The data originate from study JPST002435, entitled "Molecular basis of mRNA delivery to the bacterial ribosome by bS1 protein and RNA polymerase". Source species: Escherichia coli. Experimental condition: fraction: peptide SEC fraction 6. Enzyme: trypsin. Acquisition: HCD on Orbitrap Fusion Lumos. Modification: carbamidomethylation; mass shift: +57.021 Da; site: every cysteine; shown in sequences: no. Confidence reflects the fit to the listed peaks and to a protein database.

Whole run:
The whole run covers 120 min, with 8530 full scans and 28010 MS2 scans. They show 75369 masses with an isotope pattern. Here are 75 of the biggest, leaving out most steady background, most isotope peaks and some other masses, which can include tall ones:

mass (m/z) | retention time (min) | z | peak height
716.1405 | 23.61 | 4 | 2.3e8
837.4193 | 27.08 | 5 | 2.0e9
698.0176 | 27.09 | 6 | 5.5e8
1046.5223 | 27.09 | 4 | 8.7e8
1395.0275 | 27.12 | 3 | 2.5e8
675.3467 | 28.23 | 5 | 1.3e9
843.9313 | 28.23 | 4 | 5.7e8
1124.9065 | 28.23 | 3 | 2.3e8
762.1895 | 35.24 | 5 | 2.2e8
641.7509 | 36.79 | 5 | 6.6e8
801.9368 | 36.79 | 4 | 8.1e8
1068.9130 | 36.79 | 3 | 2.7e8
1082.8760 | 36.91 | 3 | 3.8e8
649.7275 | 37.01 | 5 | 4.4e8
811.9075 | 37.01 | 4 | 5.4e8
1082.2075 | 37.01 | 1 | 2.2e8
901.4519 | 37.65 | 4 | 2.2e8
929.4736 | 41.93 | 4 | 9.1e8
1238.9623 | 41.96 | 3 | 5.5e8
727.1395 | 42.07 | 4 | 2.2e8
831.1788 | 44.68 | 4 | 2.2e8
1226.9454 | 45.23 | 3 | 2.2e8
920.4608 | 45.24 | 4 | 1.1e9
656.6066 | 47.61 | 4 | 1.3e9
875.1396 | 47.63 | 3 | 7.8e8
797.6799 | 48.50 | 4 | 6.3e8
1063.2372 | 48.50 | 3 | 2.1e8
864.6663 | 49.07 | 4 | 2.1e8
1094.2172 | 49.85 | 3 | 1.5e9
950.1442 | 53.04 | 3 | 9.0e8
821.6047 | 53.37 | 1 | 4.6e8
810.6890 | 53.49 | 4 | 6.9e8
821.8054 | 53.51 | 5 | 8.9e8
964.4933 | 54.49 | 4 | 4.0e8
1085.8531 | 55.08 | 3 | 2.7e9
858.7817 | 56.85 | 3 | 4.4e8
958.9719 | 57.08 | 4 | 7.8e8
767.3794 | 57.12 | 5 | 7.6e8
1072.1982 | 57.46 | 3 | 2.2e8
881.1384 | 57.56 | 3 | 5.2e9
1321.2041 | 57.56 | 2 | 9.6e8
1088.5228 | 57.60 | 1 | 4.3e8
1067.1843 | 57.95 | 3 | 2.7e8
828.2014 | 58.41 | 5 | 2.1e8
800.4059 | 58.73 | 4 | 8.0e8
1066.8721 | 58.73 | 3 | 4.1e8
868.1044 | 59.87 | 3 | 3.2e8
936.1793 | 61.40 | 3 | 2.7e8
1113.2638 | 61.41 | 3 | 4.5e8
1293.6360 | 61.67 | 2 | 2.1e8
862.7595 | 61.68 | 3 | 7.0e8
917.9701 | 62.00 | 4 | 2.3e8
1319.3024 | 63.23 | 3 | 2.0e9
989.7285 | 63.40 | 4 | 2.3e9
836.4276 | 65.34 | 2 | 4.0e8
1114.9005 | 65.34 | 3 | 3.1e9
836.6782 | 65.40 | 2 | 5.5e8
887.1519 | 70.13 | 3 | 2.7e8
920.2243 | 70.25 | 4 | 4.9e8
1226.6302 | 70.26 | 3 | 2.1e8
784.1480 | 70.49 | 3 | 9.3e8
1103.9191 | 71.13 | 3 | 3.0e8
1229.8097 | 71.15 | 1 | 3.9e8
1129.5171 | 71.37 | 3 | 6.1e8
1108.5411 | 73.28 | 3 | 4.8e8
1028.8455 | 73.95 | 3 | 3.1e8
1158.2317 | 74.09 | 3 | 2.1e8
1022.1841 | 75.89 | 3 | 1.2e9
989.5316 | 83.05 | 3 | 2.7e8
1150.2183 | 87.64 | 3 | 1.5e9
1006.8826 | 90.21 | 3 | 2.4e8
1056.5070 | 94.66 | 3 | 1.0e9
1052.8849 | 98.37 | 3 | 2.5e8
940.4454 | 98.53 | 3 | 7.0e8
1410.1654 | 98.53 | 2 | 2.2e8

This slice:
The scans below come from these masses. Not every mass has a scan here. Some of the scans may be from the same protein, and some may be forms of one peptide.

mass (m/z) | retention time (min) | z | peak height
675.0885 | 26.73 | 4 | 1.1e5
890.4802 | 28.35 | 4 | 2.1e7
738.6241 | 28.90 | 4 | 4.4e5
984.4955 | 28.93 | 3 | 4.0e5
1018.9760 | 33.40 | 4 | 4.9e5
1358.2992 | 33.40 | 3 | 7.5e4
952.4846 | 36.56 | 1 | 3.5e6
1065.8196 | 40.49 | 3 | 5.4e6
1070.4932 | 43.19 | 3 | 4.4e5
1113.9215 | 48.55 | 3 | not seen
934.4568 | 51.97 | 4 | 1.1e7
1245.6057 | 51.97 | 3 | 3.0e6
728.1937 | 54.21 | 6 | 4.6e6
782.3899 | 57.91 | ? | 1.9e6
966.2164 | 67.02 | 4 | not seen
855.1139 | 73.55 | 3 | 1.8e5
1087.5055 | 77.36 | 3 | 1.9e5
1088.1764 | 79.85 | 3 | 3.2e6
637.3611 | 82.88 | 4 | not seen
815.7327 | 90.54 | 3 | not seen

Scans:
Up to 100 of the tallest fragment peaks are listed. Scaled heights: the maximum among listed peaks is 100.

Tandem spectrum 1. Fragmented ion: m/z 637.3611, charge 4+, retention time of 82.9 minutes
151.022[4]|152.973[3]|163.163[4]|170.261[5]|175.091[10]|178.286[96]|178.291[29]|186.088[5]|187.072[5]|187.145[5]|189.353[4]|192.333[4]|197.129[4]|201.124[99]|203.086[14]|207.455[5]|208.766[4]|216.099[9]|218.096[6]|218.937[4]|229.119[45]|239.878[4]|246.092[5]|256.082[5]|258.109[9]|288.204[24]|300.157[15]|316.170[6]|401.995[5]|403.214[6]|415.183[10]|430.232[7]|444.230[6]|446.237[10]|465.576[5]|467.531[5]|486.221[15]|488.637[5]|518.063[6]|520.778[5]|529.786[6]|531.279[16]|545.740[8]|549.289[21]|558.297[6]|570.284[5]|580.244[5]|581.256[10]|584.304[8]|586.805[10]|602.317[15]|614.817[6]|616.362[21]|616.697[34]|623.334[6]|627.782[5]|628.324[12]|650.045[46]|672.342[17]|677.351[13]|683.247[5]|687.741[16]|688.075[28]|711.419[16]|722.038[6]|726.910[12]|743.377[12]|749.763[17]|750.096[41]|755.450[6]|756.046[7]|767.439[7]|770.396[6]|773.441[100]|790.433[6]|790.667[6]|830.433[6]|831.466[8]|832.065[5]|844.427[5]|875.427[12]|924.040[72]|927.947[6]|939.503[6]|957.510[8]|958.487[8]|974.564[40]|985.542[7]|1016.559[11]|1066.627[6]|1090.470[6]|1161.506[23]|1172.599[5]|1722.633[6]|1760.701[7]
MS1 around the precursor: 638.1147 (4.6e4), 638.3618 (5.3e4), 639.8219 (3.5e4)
Interpretation: DIADAITPALLHEVIAILHHDLR, near certain, 99%
From: 4-hydroxythreonine-4-phosphate dehydrogenase (pdxA, P58713)
Ions assigned: 187.072 [internal-AD]; 201.124 [a2]; 229.119 [b2]; 258.109 [internal-ADA]; 288.204 [y2]; 300.157 [b3]; 415.183 [b4]; 486.221 [b5]; 616.362 [y16+++]; 616.697 [y16+++ iso1]; 650.045 [y17+++]; 677.351 [y5]; 687.741 [y18+++]; 688.075 [y18+++ iso1]; 711.419 [y19+++]; 726.910 [y12++]; 749.763 [y20+++]; 750.096 [y20+++ iso1]; 773.441 [y21+++]; 790.433 [y6]; 924.040 [y16++]; 974.564 [y8]; 1066.627 [y19++]

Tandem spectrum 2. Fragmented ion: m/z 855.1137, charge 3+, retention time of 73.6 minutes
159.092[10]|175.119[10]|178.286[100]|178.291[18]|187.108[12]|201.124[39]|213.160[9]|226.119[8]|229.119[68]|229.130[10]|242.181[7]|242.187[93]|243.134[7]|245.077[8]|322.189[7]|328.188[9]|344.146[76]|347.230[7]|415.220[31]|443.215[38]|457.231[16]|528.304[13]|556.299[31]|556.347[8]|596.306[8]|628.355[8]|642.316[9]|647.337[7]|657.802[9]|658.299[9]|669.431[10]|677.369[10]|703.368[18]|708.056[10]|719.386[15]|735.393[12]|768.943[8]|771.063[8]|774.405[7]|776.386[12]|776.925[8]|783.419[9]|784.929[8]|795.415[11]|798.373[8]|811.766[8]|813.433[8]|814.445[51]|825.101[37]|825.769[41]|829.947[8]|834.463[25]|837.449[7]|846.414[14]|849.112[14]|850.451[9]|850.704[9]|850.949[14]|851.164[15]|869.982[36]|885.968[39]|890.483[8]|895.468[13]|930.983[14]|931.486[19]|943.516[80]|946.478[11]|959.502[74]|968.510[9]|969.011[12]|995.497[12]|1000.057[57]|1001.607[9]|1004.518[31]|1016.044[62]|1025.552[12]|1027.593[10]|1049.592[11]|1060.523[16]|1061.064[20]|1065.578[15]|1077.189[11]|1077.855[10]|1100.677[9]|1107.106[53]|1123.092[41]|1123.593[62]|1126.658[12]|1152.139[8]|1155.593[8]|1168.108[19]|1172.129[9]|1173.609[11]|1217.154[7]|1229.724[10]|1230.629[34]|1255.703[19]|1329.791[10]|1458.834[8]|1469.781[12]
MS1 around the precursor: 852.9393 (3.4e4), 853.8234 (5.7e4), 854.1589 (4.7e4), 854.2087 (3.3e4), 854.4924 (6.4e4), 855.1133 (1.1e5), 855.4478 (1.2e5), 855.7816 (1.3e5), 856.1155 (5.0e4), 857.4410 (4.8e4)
Interpretation: VEVN[Deamidated]LQAEPEHNRVRIETLCR, toss-up, 60%
From: Cyclic pyranopterin monophosphate synthase (moaC, P0A740), if the peptide is right
Ions assigned: 175.119 [y1]; 201.124 [a2]; 229.119 [b2]; 328.188 [b3]; 415.220 [a4]; 443.215 [b4]; 528.304 [a5]; 556.299 [b5]; 849.112 [prec-H2O+++]; 931.486 [y15-H2O++]; 943.516 [b16++]; 995.497 [y16-H2O++]; 1004.518 [y16++]; 1061.064 [y17++]; 1168.108 [y19++]

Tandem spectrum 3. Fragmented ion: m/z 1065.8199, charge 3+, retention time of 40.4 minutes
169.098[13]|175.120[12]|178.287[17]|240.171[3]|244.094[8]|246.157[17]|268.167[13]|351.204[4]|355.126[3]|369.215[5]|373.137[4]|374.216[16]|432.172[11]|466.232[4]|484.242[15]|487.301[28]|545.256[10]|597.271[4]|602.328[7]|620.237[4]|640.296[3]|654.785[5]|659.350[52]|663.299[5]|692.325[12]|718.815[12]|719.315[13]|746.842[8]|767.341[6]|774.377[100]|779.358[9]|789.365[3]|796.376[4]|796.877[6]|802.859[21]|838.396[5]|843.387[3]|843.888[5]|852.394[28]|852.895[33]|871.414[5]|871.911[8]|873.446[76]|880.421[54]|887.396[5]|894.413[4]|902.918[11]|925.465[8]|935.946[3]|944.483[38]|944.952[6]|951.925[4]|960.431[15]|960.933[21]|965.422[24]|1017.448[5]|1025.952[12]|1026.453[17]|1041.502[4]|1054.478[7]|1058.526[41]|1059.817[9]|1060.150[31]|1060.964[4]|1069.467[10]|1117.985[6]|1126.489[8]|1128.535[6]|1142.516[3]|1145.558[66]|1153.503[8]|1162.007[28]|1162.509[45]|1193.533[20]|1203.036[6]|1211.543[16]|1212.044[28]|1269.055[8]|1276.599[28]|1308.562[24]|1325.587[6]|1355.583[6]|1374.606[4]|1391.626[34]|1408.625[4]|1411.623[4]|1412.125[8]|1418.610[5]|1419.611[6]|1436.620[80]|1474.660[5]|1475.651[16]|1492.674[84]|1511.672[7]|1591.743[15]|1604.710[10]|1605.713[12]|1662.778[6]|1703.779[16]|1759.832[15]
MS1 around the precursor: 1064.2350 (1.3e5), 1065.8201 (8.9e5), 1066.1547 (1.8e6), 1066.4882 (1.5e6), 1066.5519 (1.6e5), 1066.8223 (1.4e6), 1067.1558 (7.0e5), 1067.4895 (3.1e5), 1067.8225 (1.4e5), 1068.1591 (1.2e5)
Interpretation: YMHLFSGEVEDQPAVTDMSNAVDGDLQAR, near certain, 99%
From: UPF0502 protein YceH (yceH, P29217)
Ions assigned: 169.098 [internal-PA]; 175.120 [y1]; 244.094 [internal-DQ]; 246.157 [y2]; 268.167 [internal-PAV]; 355.126 [internal-EDQ-H2O]; 369.215 [internal-PAVT]; 373.137 [internal-EDQ]; 374.216 [y3]; 432.172 [b3]; 484.242 [internal-PAVTD]; 487.301 [y4]; 545.256 [b4]; 597.271 [b10++]; 602.328 [y5]; 654.785 [b11++]; 659.350 [y6]; 692.325 [b5]; 718.815 [b12++]; 719.315 [b12++ iso1]; 746.842 [y14++]; 767.341 [b13++]; 774.377 [y7]; 779.358 [b6]; 796.376 [y15++]; 796.877 [y15++ iso1]; 802.859 [b14++]; 843.387 [b15-H2O++]; 843.888 [b15-NH3++]; 852.394 [b15++]; 852.895 [b15++ iso1]; 871.414 [y17-H2O++]; 871.911 [y17-NH3++]; 873.446 [y8]; 880.421 [y17++]; 902.918 [b16++]; 944.483 [y9]; 951.925 [b17-NH3++]; 960.431 [b17++]; 960.933 [b17++ iso1]; 965.422 [b8]; 1025.952 [b18++]; 1026.453 [b18++ iso1]; 1041.502 [y10-NH3]; 1058.526 [y10]; 1059.817 [prec-H2O+++]; 1060.150 [prec-NH3+++]; 1060.964 [b19-NH3++]; 1069.467 [b19++]; 1117.985 [b20-NH3++]; 1126.489 [b20++]; 1128.535 [y11-NH3]; 1145.558 [y11]; 1153.503 [b21-NH3++]; 1162.007 [b21++]; 1162.509 [b21++ iso1]; 1193.533 [b10]; 1203.036 [b22-NH3++]; 1211.543 [b22++]; 1212.044 [b22++ iso1]; 1269.055 [b23++]; 1276.599 [y12]; 1308.562 [b11]; 1374.606 [y13-NH3]; 1391.626 [y13]; 1408.625 [a12]; 1411.623 [b26++]; 1412.125 [b26++ iso1]; 1418.610 [b12-H2O]; 1419.611 [b12-H2O iso1]; 1436.620 [b12]; 1474.660 [y14-H2O]; 1475.651 [b27++]; 1492.674 [y14]; 1591.743 [y15]; 1604.710 [b14]; 1605.713 [b14 iso1]; 1662.778 [y16]; 1703.779 [b15]; 1759.832 [y17]

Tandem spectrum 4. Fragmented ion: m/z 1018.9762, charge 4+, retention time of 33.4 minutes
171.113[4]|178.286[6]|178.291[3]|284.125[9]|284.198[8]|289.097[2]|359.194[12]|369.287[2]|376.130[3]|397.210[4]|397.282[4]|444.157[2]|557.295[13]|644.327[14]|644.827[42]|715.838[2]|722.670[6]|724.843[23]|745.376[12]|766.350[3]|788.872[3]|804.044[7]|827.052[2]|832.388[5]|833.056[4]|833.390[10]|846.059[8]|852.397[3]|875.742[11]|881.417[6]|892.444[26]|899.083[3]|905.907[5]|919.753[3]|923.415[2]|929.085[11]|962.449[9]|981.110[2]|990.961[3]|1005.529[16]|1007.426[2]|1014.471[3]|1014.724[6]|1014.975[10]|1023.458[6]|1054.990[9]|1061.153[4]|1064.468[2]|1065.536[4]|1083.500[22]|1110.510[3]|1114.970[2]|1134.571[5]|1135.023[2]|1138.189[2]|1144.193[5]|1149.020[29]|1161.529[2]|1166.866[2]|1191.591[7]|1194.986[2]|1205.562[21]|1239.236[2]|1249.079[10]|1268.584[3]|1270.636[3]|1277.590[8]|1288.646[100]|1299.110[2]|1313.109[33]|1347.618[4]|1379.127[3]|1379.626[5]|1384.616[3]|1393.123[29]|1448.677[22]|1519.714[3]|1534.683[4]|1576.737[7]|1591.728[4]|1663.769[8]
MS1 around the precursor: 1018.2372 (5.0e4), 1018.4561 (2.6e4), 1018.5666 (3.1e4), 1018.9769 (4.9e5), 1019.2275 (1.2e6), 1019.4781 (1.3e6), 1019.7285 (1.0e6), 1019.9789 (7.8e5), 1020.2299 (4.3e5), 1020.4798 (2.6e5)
Interpretation: VALLSGGGSGHEPMHCGYIGQGMLSGACPGEIFTSPTPDK, near certain, 99%
From: PEP-dependent dihydroxyacetone kinase, dihydroxyacetone-binding subunit DhaK (dhaK, P76015)
Ions assigned: 171.113 [b2]; 284.125 [internal-PGE]; 284.198 [b3]; 289.097 [internal-GAC]; 359.194 [y3]; 369.287 [a4]; 376.130 [internal-SGAC]; 397.210 [internal-PGEI]; 397.282 [b4]; 444.157 [internal-CPGE]; 557.295 [y5]; 644.327 [y6]; 644.827 [y12++]; 722.670 [b22+++]; 724.843 [y13++]; 745.376 [y7]; 766.350 [b23+++]; 788.872 [y15++]; 804.044 [b24+++]; 832.388 [y16++]; 833.056 [b25+++]; 833.390 [b25+++ iso1]; 875.742 [b27+++]; 892.444 [y8]; 905.907 [b18++]; 929.085 [b28+++]; 962.449 [b19++]; 990.961 [b20++]; 1005.529 [y9]; 1014.471 [prec-H2O++++]; 1014.724 [prec-NH3++++]; 1014.975 [prec-NH3++++ iso1]; 1023.458 [b31+++]; 1054.990 [b21++]; 1061.153 [b32+++]; 1065.536 [b12]; 1083.500 [b22++]; 1134.571 [y10]; 1149.020 [b23++]; 1191.591 [y11]; 1205.562 [b24++]; 1249.079 [b25++]; 1268.584 [b26-H2O++]; 1270.636 [y12-H2O]; 1277.590 [b26++]; 1288.646 [y12]; 1313.109 [b27++]; 1384.616 [b28-NH3++]; 1393.123 [b28++]; 1448.677 [y13]; 1519.714 [y14]; 1534.683 [b31++]; 1576.737 [y15]; 1663.769 [y16]

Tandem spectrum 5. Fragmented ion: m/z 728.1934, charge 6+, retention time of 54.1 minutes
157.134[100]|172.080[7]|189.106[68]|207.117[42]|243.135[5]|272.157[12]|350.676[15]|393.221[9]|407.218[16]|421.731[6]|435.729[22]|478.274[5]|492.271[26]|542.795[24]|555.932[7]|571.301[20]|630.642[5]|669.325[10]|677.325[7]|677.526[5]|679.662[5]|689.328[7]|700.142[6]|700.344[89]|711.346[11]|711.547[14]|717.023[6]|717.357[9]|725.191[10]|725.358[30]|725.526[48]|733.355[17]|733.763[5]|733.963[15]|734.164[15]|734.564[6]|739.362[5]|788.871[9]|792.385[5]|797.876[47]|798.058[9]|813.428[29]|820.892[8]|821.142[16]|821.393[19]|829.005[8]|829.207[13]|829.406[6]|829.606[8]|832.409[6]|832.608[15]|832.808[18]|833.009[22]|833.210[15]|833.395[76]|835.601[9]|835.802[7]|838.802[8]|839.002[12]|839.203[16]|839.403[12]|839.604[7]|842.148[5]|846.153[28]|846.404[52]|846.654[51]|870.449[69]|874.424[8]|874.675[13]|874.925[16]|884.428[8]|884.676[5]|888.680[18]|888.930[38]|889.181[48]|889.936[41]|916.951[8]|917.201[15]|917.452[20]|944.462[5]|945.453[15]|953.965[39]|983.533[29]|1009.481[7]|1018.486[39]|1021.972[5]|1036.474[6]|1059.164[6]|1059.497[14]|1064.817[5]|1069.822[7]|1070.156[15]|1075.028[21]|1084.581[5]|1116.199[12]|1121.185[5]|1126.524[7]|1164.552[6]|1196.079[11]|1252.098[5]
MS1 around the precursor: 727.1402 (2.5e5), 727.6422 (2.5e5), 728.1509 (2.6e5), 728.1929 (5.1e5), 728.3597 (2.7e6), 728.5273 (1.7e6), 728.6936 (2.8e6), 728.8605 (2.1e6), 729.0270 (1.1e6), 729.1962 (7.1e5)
Interpretation: not identified

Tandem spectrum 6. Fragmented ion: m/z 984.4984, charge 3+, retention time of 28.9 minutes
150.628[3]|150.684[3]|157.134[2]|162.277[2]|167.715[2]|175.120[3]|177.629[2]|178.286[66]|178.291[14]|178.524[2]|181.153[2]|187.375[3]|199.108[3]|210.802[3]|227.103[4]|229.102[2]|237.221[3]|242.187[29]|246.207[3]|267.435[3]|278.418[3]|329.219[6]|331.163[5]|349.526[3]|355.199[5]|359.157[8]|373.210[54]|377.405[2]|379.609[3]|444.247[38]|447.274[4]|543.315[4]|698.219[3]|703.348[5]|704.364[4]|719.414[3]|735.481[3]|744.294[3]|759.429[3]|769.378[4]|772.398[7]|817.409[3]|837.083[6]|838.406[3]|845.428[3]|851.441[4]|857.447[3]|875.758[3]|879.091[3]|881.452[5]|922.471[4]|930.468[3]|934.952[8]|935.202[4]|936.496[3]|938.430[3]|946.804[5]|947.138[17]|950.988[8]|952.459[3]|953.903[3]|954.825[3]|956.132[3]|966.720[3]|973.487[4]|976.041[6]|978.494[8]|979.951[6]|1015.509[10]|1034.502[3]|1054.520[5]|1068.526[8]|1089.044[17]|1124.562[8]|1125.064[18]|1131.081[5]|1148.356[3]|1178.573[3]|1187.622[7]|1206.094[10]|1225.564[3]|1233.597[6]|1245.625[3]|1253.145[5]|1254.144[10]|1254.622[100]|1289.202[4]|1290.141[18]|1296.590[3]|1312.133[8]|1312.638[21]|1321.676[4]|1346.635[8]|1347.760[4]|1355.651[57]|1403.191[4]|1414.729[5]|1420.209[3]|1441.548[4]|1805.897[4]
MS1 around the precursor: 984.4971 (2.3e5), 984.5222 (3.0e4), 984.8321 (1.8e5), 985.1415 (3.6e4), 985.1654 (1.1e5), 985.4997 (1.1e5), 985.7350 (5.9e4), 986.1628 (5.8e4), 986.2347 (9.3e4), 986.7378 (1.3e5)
Interpretation: LKSDPYAFEAQMRPETASLICGLPEK, near certain, 99%
From: 1,4-alpha-glucan branching enzyme GlgB (glgB, P07762)
Ions assigned: 199.108 [internal-PE-CO]; 227.103 [internal-PE]; 242.187 [b2]; 329.219 [b3]; 331.163 [internal-KSD]; 355.199 [y3-H2O]; 373.210 [y3]; 444.247 [b4]; 543.315 [y5]; 703.348 [y6]; 704.364 [b6]; 769.378 [b13++]; 851.441 [y15++]; 922.471 [b8]; 946.804 [y25+++]; 950.988 [y17++]; 978.494 [prec-H2O+++]; 1015.509 [y18++]; 1068.526 [b19++]; 1089.044 [y19++]; 1124.562 [y20++]; 1125.064 [b20++]; 1206.094 [y21++]; 1233.597 [b22++]; 1245.625 [y22-H2O++]; 1254.622 [y22++]; 1290.141 [b23++]; 1312.133 [y23++]; 1312.638 [y23++ iso1]; 1346.635 [y24-H2O++]; 1355.651 [y24++]; 1403.191 [b25++]; 1414.729 [y13]

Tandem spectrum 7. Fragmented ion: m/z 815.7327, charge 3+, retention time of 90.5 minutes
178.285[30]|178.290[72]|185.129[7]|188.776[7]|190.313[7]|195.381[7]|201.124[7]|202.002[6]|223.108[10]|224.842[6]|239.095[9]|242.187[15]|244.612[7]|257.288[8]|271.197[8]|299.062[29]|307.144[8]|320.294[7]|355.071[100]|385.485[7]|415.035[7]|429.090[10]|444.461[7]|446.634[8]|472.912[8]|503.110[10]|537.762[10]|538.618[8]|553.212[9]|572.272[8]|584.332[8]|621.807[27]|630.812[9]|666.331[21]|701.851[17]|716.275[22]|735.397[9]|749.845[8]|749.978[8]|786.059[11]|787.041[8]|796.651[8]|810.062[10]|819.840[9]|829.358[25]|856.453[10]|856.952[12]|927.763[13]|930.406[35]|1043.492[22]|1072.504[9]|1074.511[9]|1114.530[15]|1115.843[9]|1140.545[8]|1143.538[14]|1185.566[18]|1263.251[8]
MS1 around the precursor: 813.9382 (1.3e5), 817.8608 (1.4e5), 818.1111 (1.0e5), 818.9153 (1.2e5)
Interpretation: TGVEMEALTAASVAALTIYDMCK, very likely, 90%
From: Cyclic pyranopterin monophosphate synthase (moaC, P0A740)
Ions assigned: 307.144 [y2]; 553.212 [y4]; 716.275 [y5]; 829.358 [y6]; 930.406 [y7]; 1043.492 [y8]; 1074.511 [b11]; 1114.530 [y9]; 1143.538 [b12-H2O]; 1185.566 [y10]

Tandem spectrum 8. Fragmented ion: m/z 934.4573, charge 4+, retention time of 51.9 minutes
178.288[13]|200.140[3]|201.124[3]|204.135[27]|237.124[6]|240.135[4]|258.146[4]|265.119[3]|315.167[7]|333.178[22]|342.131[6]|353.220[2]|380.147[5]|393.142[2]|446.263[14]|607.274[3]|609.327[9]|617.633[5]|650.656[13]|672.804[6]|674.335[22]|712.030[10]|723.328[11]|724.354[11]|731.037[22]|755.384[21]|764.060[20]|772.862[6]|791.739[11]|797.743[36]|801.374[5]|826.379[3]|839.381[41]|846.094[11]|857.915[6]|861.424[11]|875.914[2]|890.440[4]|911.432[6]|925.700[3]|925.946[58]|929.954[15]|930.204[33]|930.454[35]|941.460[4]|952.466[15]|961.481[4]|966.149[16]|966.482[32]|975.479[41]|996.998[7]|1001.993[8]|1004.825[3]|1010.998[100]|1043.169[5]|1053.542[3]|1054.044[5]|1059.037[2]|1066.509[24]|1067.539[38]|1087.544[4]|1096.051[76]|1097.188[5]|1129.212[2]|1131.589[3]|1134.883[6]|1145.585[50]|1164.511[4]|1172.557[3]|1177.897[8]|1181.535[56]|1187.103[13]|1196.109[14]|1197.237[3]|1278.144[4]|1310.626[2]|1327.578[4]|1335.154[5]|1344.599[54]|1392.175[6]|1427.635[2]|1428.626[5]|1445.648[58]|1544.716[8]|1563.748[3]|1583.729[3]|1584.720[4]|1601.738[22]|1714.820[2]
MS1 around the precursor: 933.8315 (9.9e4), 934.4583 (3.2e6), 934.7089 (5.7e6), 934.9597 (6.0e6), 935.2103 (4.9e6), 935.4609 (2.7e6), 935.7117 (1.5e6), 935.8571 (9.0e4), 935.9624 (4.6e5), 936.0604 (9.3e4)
Interpretation: KAPTADLEDDRPSLPDEVALGVTYDNIDDYLEGK, near certain, 99%
From: NH(3)-dependent NAD(+) synthetase (nadE, P18843)
Ions assigned: 200.140 [b2]; 201.124 [internal-SL]; 204.135 [y2]; 237.124 [internal-TY-CO]; 240.135 [internal-GVT-H2O]; 258.146 [internal-GVT]; 265.119 [internal-TY]; 315.167 [y3-H2O]; 333.178 [y3]; 342.131 [internal-PDE]; 380.147 [internal-TYD]; 393.142 [internal-YDN]; 446.263 [y4]; 609.327 [y5]; 617.633 [b17+++]; 650.656 [b18+++]; 672.804 [y11++]; 674.335 [b19+++]; 712.030 [b20+++]; 723.328 [y12++]; 724.354 [y6]; 731.037 [b21+++]; 755.384 [b14++]; 764.060 [b22+++]; 772.862 [y13++]; 797.743 [b23+++]; 801.374 [y14++]; 839.381 [y7]; 857.915 [y15++]; 861.424 [b16++]; 890.440 [b25+++]; 925.946 [b17++]; 929.954 [prec-H2O++++]; 930.204 [prec-NH3++++]; 930.454 [prec-NH3++++ iso1]; 941.460 [b9]; 952.466 [y8]; 966.149 [b27+++]; 966.482 [b18-H2O++]; 975.479 [b18++]; 1001.993 [b19-H2O++]; 1010.998 [b19++]; 1059.037 [b20-NH3++]; 1066.509 [y9]; 1067.539 [b20++]; 1087.544 [b21-NH3++]; 1096.051 [b21++]; 1097.188 [b30+++]; 1134.883 [b31+++]; 1145.585 [b22++]; 1164.511 [y10-NH3]; 1177.897 [b32+++]; 1181.535 [y10]; 1187.103 [b23-H2O++]; 1196.109 [b23++]; 1327.578 [y11-NH3]; 1335.154 [b25++]; 1344.599 [y11]; 1392.175 [b26++]; 1427.635 [y12-H2O]; 1428.626 [y12-NH3]; 1445.648 [y12]; 1544.716 [y13]; 1563.748 [b29++]; 1583.729 [y14-H2O]; 1584.720 [y14-NH3]; 1601.738 [y14]; 1714.820 [y15]

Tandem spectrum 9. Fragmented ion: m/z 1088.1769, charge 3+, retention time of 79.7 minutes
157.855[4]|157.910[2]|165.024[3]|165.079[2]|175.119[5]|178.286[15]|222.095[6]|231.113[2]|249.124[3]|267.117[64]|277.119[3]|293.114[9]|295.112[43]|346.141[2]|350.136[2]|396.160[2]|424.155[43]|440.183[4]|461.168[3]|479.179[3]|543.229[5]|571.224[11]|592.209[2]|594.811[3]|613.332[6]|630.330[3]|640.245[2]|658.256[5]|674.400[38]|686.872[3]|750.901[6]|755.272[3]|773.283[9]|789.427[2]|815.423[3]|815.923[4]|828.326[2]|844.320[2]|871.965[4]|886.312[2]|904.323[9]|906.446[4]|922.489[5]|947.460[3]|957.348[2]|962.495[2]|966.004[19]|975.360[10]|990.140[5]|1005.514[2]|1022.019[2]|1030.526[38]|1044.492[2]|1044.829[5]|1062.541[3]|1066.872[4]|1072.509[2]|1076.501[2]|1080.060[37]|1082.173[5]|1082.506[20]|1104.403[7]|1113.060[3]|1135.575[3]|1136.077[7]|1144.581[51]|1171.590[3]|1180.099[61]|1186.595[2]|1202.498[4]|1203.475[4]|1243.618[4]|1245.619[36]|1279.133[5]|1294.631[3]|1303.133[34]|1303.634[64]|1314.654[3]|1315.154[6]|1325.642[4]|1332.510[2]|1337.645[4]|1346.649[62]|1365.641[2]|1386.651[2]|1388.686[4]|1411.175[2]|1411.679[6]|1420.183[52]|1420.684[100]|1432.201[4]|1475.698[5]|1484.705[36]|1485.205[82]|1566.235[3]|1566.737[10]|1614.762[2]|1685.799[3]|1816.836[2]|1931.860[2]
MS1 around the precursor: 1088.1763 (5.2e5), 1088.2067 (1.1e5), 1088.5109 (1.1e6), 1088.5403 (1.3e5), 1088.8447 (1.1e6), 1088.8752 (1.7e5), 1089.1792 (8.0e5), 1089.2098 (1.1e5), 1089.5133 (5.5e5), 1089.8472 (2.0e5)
Interpretation: MYEFSDMAEVESTLEQLANREDGPFVVR, near certain, 99%
From: UPF0502 protein YceH (yceH, P29217)
Ions assigned: 175.119 [y1]; 249.124 [internal-EF-CO]; 267.117 [a2]; 277.119 [internal-EF]; 293.114 [internal-YE]; 295.112 [b2]; 350.136 [internal-FSD]; 396.160 [a3]; 424.155 [b3]; 440.183 [internal-YEF]; 479.179 [internal-EFSD]; 543.229 [a4]; 571.224 [b4]; 594.811 [y10++]; 630.330 [y11++]; 640.245 [b5-H2O]; 658.256 [b5]; 674.400 [y6]; 686.872 [y12++]; 750.901 [y13++]; 755.272 [b6-H2O]; 773.283 [b6]; 789.427 [y7]; 815.423 [y14++]; 815.923 [y14++ iso1]; 871.965 [y15++]; 886.312 [b7-H2O]; 904.323 [b7]; 922.489 [y16++]; 957.348 [b8-H2O]; 966.004 [y17++]; 975.360 [b8]; 990.140 [y26+++]; 1022.019 [y18-NH3++]; 1030.526 [y18++]; 1044.492 [y27+++]; 1044.829 [y27+++ iso1]; 1080.060 [y19++]; 1082.173 [prec-H2O+++]; 1082.506 [prec-NH3+++]; 1104.403 [b9]; 1135.575 [y20-H2O++]; 1136.077 [y20-NH3++]; 1144.581 [y20++]; 1171.590 [y10-NH3]; 1180.099 [y21++]; 1203.475 [b10]; 1245.619 [y22++]; 1294.631 [y23-NH3++]; 1303.133 [y23++]; 1303.634 [y23++ iso1]; 1332.510 [b11]; 1337.645 [y24-H2O++]; 1346.649 [y24++]; 1411.175 [y25-H2O++]; 1411.679 [y25-NH3++]; 1420.183 [y25++]; 1420.684 [y25++ iso1]; 1475.698 [y26-H2O++]; 1484.705 [y26++]; 1485.205 [y26++ iso1]; 1566.235 [y27++]; 1566.737 [y27++ iso1]

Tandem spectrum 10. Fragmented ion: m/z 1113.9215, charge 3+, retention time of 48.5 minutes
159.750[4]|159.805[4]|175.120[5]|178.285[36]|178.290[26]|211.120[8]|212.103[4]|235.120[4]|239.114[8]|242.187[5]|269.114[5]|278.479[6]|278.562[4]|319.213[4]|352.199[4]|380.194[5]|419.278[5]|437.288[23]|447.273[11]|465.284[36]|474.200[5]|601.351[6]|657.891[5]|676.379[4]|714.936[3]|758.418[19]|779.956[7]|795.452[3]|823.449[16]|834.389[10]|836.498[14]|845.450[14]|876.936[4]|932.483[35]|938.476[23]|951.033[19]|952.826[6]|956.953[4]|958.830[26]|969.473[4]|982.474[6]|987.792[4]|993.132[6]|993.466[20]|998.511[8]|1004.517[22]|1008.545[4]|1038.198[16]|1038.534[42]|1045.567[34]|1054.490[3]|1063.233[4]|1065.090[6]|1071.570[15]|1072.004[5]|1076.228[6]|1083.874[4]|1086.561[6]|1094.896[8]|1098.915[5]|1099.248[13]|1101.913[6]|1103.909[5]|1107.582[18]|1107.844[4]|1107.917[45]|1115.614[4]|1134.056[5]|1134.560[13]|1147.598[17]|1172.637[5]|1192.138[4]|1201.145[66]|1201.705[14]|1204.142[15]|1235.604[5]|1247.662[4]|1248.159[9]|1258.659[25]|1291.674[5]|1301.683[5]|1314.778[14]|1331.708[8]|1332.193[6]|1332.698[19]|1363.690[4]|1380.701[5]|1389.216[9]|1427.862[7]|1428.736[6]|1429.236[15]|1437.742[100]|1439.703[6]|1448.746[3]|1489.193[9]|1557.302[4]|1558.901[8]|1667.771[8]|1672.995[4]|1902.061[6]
Interpretation: no reliable match

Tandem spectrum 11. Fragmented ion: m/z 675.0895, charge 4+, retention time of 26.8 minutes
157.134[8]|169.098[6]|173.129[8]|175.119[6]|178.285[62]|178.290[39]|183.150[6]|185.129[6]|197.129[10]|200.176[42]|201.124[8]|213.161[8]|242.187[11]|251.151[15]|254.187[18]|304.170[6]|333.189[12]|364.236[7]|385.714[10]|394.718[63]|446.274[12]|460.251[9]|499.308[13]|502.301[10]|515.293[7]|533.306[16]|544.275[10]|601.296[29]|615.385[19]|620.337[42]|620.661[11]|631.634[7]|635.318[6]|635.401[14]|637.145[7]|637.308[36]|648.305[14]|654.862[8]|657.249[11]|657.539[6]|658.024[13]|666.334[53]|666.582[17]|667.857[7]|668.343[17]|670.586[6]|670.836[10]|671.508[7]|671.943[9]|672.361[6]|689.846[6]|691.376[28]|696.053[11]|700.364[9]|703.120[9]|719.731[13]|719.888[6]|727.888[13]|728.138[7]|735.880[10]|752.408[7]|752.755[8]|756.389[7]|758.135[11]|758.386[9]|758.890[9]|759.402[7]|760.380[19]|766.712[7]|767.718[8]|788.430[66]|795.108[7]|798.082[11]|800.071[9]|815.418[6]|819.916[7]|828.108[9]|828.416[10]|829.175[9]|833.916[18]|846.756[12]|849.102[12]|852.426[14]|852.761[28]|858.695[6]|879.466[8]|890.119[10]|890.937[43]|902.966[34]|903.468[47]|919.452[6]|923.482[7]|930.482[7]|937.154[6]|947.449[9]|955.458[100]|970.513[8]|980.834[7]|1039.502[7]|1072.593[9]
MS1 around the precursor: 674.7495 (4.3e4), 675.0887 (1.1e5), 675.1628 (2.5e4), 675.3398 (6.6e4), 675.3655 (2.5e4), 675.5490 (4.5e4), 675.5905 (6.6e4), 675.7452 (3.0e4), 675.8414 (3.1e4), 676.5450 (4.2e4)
Interpretation: IHLFMGGVGNDGHIAFNEPASSLASR, near certain, 99%
From: Glucosamine-6-phosphate deaminase (nagB, P0A760)
Ions assigned: 175.119 [y1]; 251.151 [b2]; 333.189 [y3]; 364.236 [b3]; 385.714 [y8-H2O++]; 394.718 [y8++]; 446.274 [y4]; 515.293 [y5-H2O]; 533.306 [y5]; 620.337 [y6]; 637.308 [b18+++]; 670.586 [prec-H2O++++]; 670.836 [prec-NH3++++]; 691.376 [y7]; 756.389 [b7]; 760.380 [b15++]; 788.430 [y8]; 833.916 [b16++]; 890.937 [b17++]; 955.458 [b18++]; 1039.502 [b20++]

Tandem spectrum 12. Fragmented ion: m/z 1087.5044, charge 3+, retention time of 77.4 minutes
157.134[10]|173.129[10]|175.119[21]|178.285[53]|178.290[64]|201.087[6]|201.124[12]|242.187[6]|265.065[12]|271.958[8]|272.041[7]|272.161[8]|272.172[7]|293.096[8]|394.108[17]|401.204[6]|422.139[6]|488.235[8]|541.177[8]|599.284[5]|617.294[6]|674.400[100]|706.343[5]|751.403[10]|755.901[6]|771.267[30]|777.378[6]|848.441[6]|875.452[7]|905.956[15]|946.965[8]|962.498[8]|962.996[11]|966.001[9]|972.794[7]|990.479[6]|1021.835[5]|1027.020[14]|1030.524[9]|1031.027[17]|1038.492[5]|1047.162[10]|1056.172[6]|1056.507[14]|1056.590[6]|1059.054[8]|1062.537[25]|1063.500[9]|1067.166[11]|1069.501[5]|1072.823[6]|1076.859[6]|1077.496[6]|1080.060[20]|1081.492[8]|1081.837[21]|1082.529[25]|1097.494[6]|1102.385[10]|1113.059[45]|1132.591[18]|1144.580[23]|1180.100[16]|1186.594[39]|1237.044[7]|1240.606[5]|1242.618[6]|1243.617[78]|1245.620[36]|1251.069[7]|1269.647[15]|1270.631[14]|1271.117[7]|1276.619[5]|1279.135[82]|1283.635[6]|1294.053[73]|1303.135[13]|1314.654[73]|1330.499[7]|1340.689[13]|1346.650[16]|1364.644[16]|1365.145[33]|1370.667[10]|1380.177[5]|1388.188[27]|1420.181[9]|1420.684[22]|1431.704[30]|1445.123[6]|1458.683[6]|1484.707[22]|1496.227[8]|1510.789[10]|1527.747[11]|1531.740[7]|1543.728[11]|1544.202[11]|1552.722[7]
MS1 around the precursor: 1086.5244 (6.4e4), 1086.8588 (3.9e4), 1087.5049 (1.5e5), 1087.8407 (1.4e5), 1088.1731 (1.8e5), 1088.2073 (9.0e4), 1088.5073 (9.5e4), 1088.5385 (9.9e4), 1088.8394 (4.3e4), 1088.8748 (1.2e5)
Interpretation: unassigned

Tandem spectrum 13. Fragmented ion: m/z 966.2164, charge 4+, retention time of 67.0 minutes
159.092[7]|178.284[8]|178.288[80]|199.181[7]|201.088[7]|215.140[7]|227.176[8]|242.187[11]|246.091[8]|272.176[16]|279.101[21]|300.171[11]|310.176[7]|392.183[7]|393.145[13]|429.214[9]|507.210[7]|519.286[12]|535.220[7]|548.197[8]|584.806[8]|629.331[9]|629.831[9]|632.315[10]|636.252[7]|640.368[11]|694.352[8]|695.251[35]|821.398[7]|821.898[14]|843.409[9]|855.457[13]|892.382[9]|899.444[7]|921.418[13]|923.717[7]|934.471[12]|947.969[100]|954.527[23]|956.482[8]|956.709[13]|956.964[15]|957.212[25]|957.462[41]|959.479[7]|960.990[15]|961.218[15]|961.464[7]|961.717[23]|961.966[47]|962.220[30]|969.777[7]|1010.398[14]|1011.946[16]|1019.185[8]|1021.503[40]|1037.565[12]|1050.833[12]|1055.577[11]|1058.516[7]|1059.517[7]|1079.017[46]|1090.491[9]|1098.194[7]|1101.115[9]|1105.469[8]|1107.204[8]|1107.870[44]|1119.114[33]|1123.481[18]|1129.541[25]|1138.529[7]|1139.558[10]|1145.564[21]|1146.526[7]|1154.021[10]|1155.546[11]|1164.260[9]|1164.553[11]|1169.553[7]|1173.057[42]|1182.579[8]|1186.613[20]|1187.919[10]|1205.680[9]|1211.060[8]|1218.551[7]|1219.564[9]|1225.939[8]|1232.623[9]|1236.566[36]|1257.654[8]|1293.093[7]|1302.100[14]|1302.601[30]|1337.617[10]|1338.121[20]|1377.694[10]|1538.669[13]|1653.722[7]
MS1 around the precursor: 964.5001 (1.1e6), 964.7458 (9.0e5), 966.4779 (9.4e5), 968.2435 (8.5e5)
Interpretation: ILGEQVSGAVTMAEESTDFPGVSRPQDMGGLGFWYK at M+2, very likely, 90%
From: 1,4-alpha-glucan branching enzyme GlgB (glgB, P07762)
Ions assigned: 159.092 [W immonium]; 199.181 [a2]; 227.176 [b2]; 246.091 [internal-MGG]; 310.176 [y2]; 632.315 [y17+++]; 640.368 [b6]; 821.398 [y14++]; 821.898 [y14++ iso1]; 855.457 [b9]; 899.444 [y16++]; 947.969 [y17++]; 954.527 [b10]; 961.218 [prec-H2O++++]; 961.464 [prec-NH3++++]; 961.717 [prec-NH3++++ iso1]; 961.966 [prec-NH3++++ iso2]; 962.220 [prec-NH3++++ iso3]; 1021.503 [y18++]; 1037.565 [b11-H2O]; 1055.577 [b11]; 1058.516 [y9]; 1059.517 [y9 iso1]; 1079.017 [y19++]; 1129.541 [y20++]; 1164.553 [y21-NH3++]; 1173.057 [y21++]; 1186.613 [b12]; 1257.654 [b13]; 1293.093 [y23-H2O++]; 1302.100 [y23++]; 1302.601 [y23++ iso1]; 1337.617 [y24++]; 1338.121 [y24++ iso1]

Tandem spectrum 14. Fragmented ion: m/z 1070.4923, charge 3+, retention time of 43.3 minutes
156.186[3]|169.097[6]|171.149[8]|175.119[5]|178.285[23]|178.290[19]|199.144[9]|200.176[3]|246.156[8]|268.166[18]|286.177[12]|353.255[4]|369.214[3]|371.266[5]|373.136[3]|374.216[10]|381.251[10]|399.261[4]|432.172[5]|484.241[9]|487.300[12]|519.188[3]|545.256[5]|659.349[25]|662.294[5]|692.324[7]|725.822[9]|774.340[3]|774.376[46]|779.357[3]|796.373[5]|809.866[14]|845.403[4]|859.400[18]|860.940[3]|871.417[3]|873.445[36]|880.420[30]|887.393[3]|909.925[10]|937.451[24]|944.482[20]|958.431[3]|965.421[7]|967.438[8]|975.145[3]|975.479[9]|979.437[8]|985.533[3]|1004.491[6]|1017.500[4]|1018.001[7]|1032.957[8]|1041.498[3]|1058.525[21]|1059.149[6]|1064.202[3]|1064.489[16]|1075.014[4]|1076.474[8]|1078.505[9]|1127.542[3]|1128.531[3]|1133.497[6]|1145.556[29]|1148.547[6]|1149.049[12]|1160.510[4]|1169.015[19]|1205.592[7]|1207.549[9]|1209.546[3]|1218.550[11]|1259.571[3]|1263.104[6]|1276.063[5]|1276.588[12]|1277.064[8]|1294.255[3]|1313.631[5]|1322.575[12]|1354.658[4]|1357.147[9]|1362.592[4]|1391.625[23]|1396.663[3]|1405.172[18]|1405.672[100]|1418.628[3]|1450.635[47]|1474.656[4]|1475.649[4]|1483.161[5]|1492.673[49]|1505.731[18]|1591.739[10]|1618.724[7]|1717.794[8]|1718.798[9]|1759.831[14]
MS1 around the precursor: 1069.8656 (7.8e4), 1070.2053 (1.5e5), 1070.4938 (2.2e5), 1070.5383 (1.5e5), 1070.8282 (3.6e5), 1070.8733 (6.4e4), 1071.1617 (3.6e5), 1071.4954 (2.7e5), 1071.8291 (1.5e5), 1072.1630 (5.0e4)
Relative to scan 3, the neutral mass is about 14.02 Da heavier. Recurring here: that scan's y11, y12, y13, y14, y15, y15++, y17 and y17++. Shifted by that mass, divided by the ion's charge: that scan's b10 to 1207.549, b11 to 1322.575, b12 to 1450.635, b12++ to 725.822, b13++ to 774.340.
Interpretation: YMHLFSGEVE[Methyl]DQPAVTDMSNAVDGDLQAR, toss-up, 55%; alternatively YMHLFSGE[Methyl]VEDQPAVTDMSNAVDGDLQAR, long shot, 30%
From: UPF0502 protein YceH (yceH, P29217)
Ions assigned, assuming the first: 169.097 [internal-PA]; 175.119 [y1]; 246.156 [y2]; 268.166 [internal-PAV]; 369.214 [internal-PAVT]; 374.216 [y3]; 432.172 [b3]; 484.241 [internal-PAVTD]; 487.300 [y4]; 545.256 [b4]; 659.349 [y6]; 692.324 [b5]; 725.822 [b12++]; 774.340 [b13++]; 774.376 [y7]; 779.357 [b6]; 796.373 [y15++]; 809.866 [b14++]; 859.400 [b15++]; 871.417 [y17-H2O++]; 873.445 [y8]; 880.420 [y17++]; 909.925 [b16++]; 944.482 [y9]; 958.431 [b17-H2O++]; 965.421 [b8]; 967.438 [b17++]; 1032.957 [b18++]; 1041.498 [y10-NH3]; 1058.525 [y10]; 1064.489 [b9]; 1076.474 [b19++]; 1127.542 [y11-H2O]; 1128.531 [y11-NH3]; 1133.497 [b20++]; 1145.556 [y11]; 1160.510 [b21-NH3++]; 1169.015 [b21++]; 1207.549 [b10]; 1209.546 [b22-H2O++]; 1218.550 [b22++]; 1259.571 [y24++]; 1276.063 [b23++]; 1276.588 [y12]; 1322.575 [b11]; 1391.625 [y13]; 1418.628 [b26++]; 1450.635 [b12]; 1474.656 [y14-H2O]; 1475.649 [y14-NH3]; 1492.673 [y14]; 1591.739 [y15]; 1618.724 [b14]; 1717.794 [b15]; 1718.798 [b15 iso1]; 1759.831 [y17]

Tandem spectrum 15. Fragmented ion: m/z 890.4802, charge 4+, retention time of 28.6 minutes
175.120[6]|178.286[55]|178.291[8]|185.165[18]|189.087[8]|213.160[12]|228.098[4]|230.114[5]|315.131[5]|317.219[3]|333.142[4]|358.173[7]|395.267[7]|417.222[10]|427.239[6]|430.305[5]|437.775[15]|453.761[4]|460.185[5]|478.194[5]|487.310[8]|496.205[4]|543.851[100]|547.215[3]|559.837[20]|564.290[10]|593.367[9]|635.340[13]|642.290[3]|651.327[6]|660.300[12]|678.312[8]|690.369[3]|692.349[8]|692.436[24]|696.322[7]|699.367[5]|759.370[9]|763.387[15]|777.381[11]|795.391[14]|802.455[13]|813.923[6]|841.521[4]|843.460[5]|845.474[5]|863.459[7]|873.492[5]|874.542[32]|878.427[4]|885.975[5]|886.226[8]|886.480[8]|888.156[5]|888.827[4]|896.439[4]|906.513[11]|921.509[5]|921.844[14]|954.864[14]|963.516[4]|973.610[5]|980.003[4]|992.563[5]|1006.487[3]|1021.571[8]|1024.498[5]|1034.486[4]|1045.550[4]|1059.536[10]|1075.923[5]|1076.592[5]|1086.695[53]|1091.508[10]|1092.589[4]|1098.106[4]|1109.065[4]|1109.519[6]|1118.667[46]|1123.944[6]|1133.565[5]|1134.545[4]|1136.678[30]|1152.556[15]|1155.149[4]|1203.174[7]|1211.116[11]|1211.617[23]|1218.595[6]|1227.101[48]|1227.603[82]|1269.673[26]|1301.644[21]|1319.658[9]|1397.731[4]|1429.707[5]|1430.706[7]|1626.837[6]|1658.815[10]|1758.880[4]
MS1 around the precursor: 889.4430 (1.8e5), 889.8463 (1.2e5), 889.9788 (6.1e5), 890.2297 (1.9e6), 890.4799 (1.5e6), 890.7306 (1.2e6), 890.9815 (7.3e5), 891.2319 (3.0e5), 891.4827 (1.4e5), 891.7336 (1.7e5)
Interpretation: no peptide assigned

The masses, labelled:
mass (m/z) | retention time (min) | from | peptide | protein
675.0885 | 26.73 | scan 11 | IHLFMGGVGNDGHIAFNEPASSLASR | nagB
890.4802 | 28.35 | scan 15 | unassigned | -
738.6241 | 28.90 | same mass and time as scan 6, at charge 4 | LKSDPYAFEAQMRPETASLICGLPEK | glgB
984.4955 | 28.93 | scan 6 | LKSDPYAFEAQMRPETASLICGLPEK | glgB
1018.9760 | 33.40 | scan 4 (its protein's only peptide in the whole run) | VALLSGGGSGHEPMHCGYIGQGMLSGACPGEIFTSPTPDK | dhaK (rests on one peptide)
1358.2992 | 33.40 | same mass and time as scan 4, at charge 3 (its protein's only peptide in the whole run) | VALLSGGGSGHEPMHCGYIGQGMLSGACPGEIFTSPTPDK | dhaK (rests on one peptide)
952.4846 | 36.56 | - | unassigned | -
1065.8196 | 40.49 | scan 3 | YMHLFSGEVEDQPAVTDMSNAVDGDLQAR | yceH
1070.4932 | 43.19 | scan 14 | YMHLFSGEVE[Methyl]DQPAVTDMSNAVDGDLQAR (site uncertain) | yceH
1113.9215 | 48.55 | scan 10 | unassigned | -
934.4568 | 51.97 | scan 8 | KAPTADLEDDRPSLPDEVALGVTYDNIDDYLEGK | nadE
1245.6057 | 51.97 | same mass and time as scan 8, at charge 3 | KAPTADLEDDRPSLPDEVALGVTYDNIDDYLEGK | nadE
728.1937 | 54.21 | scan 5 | unassigned | -
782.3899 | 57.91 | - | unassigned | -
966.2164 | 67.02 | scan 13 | ILGEQVSGAVTMAEESTDFPGVSRPQDMGGLGFWYK at M+2 | glgB
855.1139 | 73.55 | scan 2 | VEVN[Deamidated]LQAEPEHNRVRIETLCR (uncertain) | moaC, if the peptide is right
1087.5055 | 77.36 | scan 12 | unassigned | -
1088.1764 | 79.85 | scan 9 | MYEFSDMAEVESTLEQLANREDGPFVVR | yceH
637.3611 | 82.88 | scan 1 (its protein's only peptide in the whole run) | DIADAITPALLHEVIAILHHDLR | pdxA (rests on one peptide)
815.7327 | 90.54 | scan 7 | TGVEMEALTAASVAALTIYDMCK | moaC

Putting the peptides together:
- Scans 3, 9 and 14: 2 peptides of UPF0502 protein YceH (yceH, P29217). These scans cover residues 124-151 and 163-191 of its 215 residues.
- Scans 6 and 13: 2 peptides of 1,4-alpha-glucan branching enzyme GlgB (glgB, P07762). These scans cover residues 201-226 and 445-480 of its 728 residues.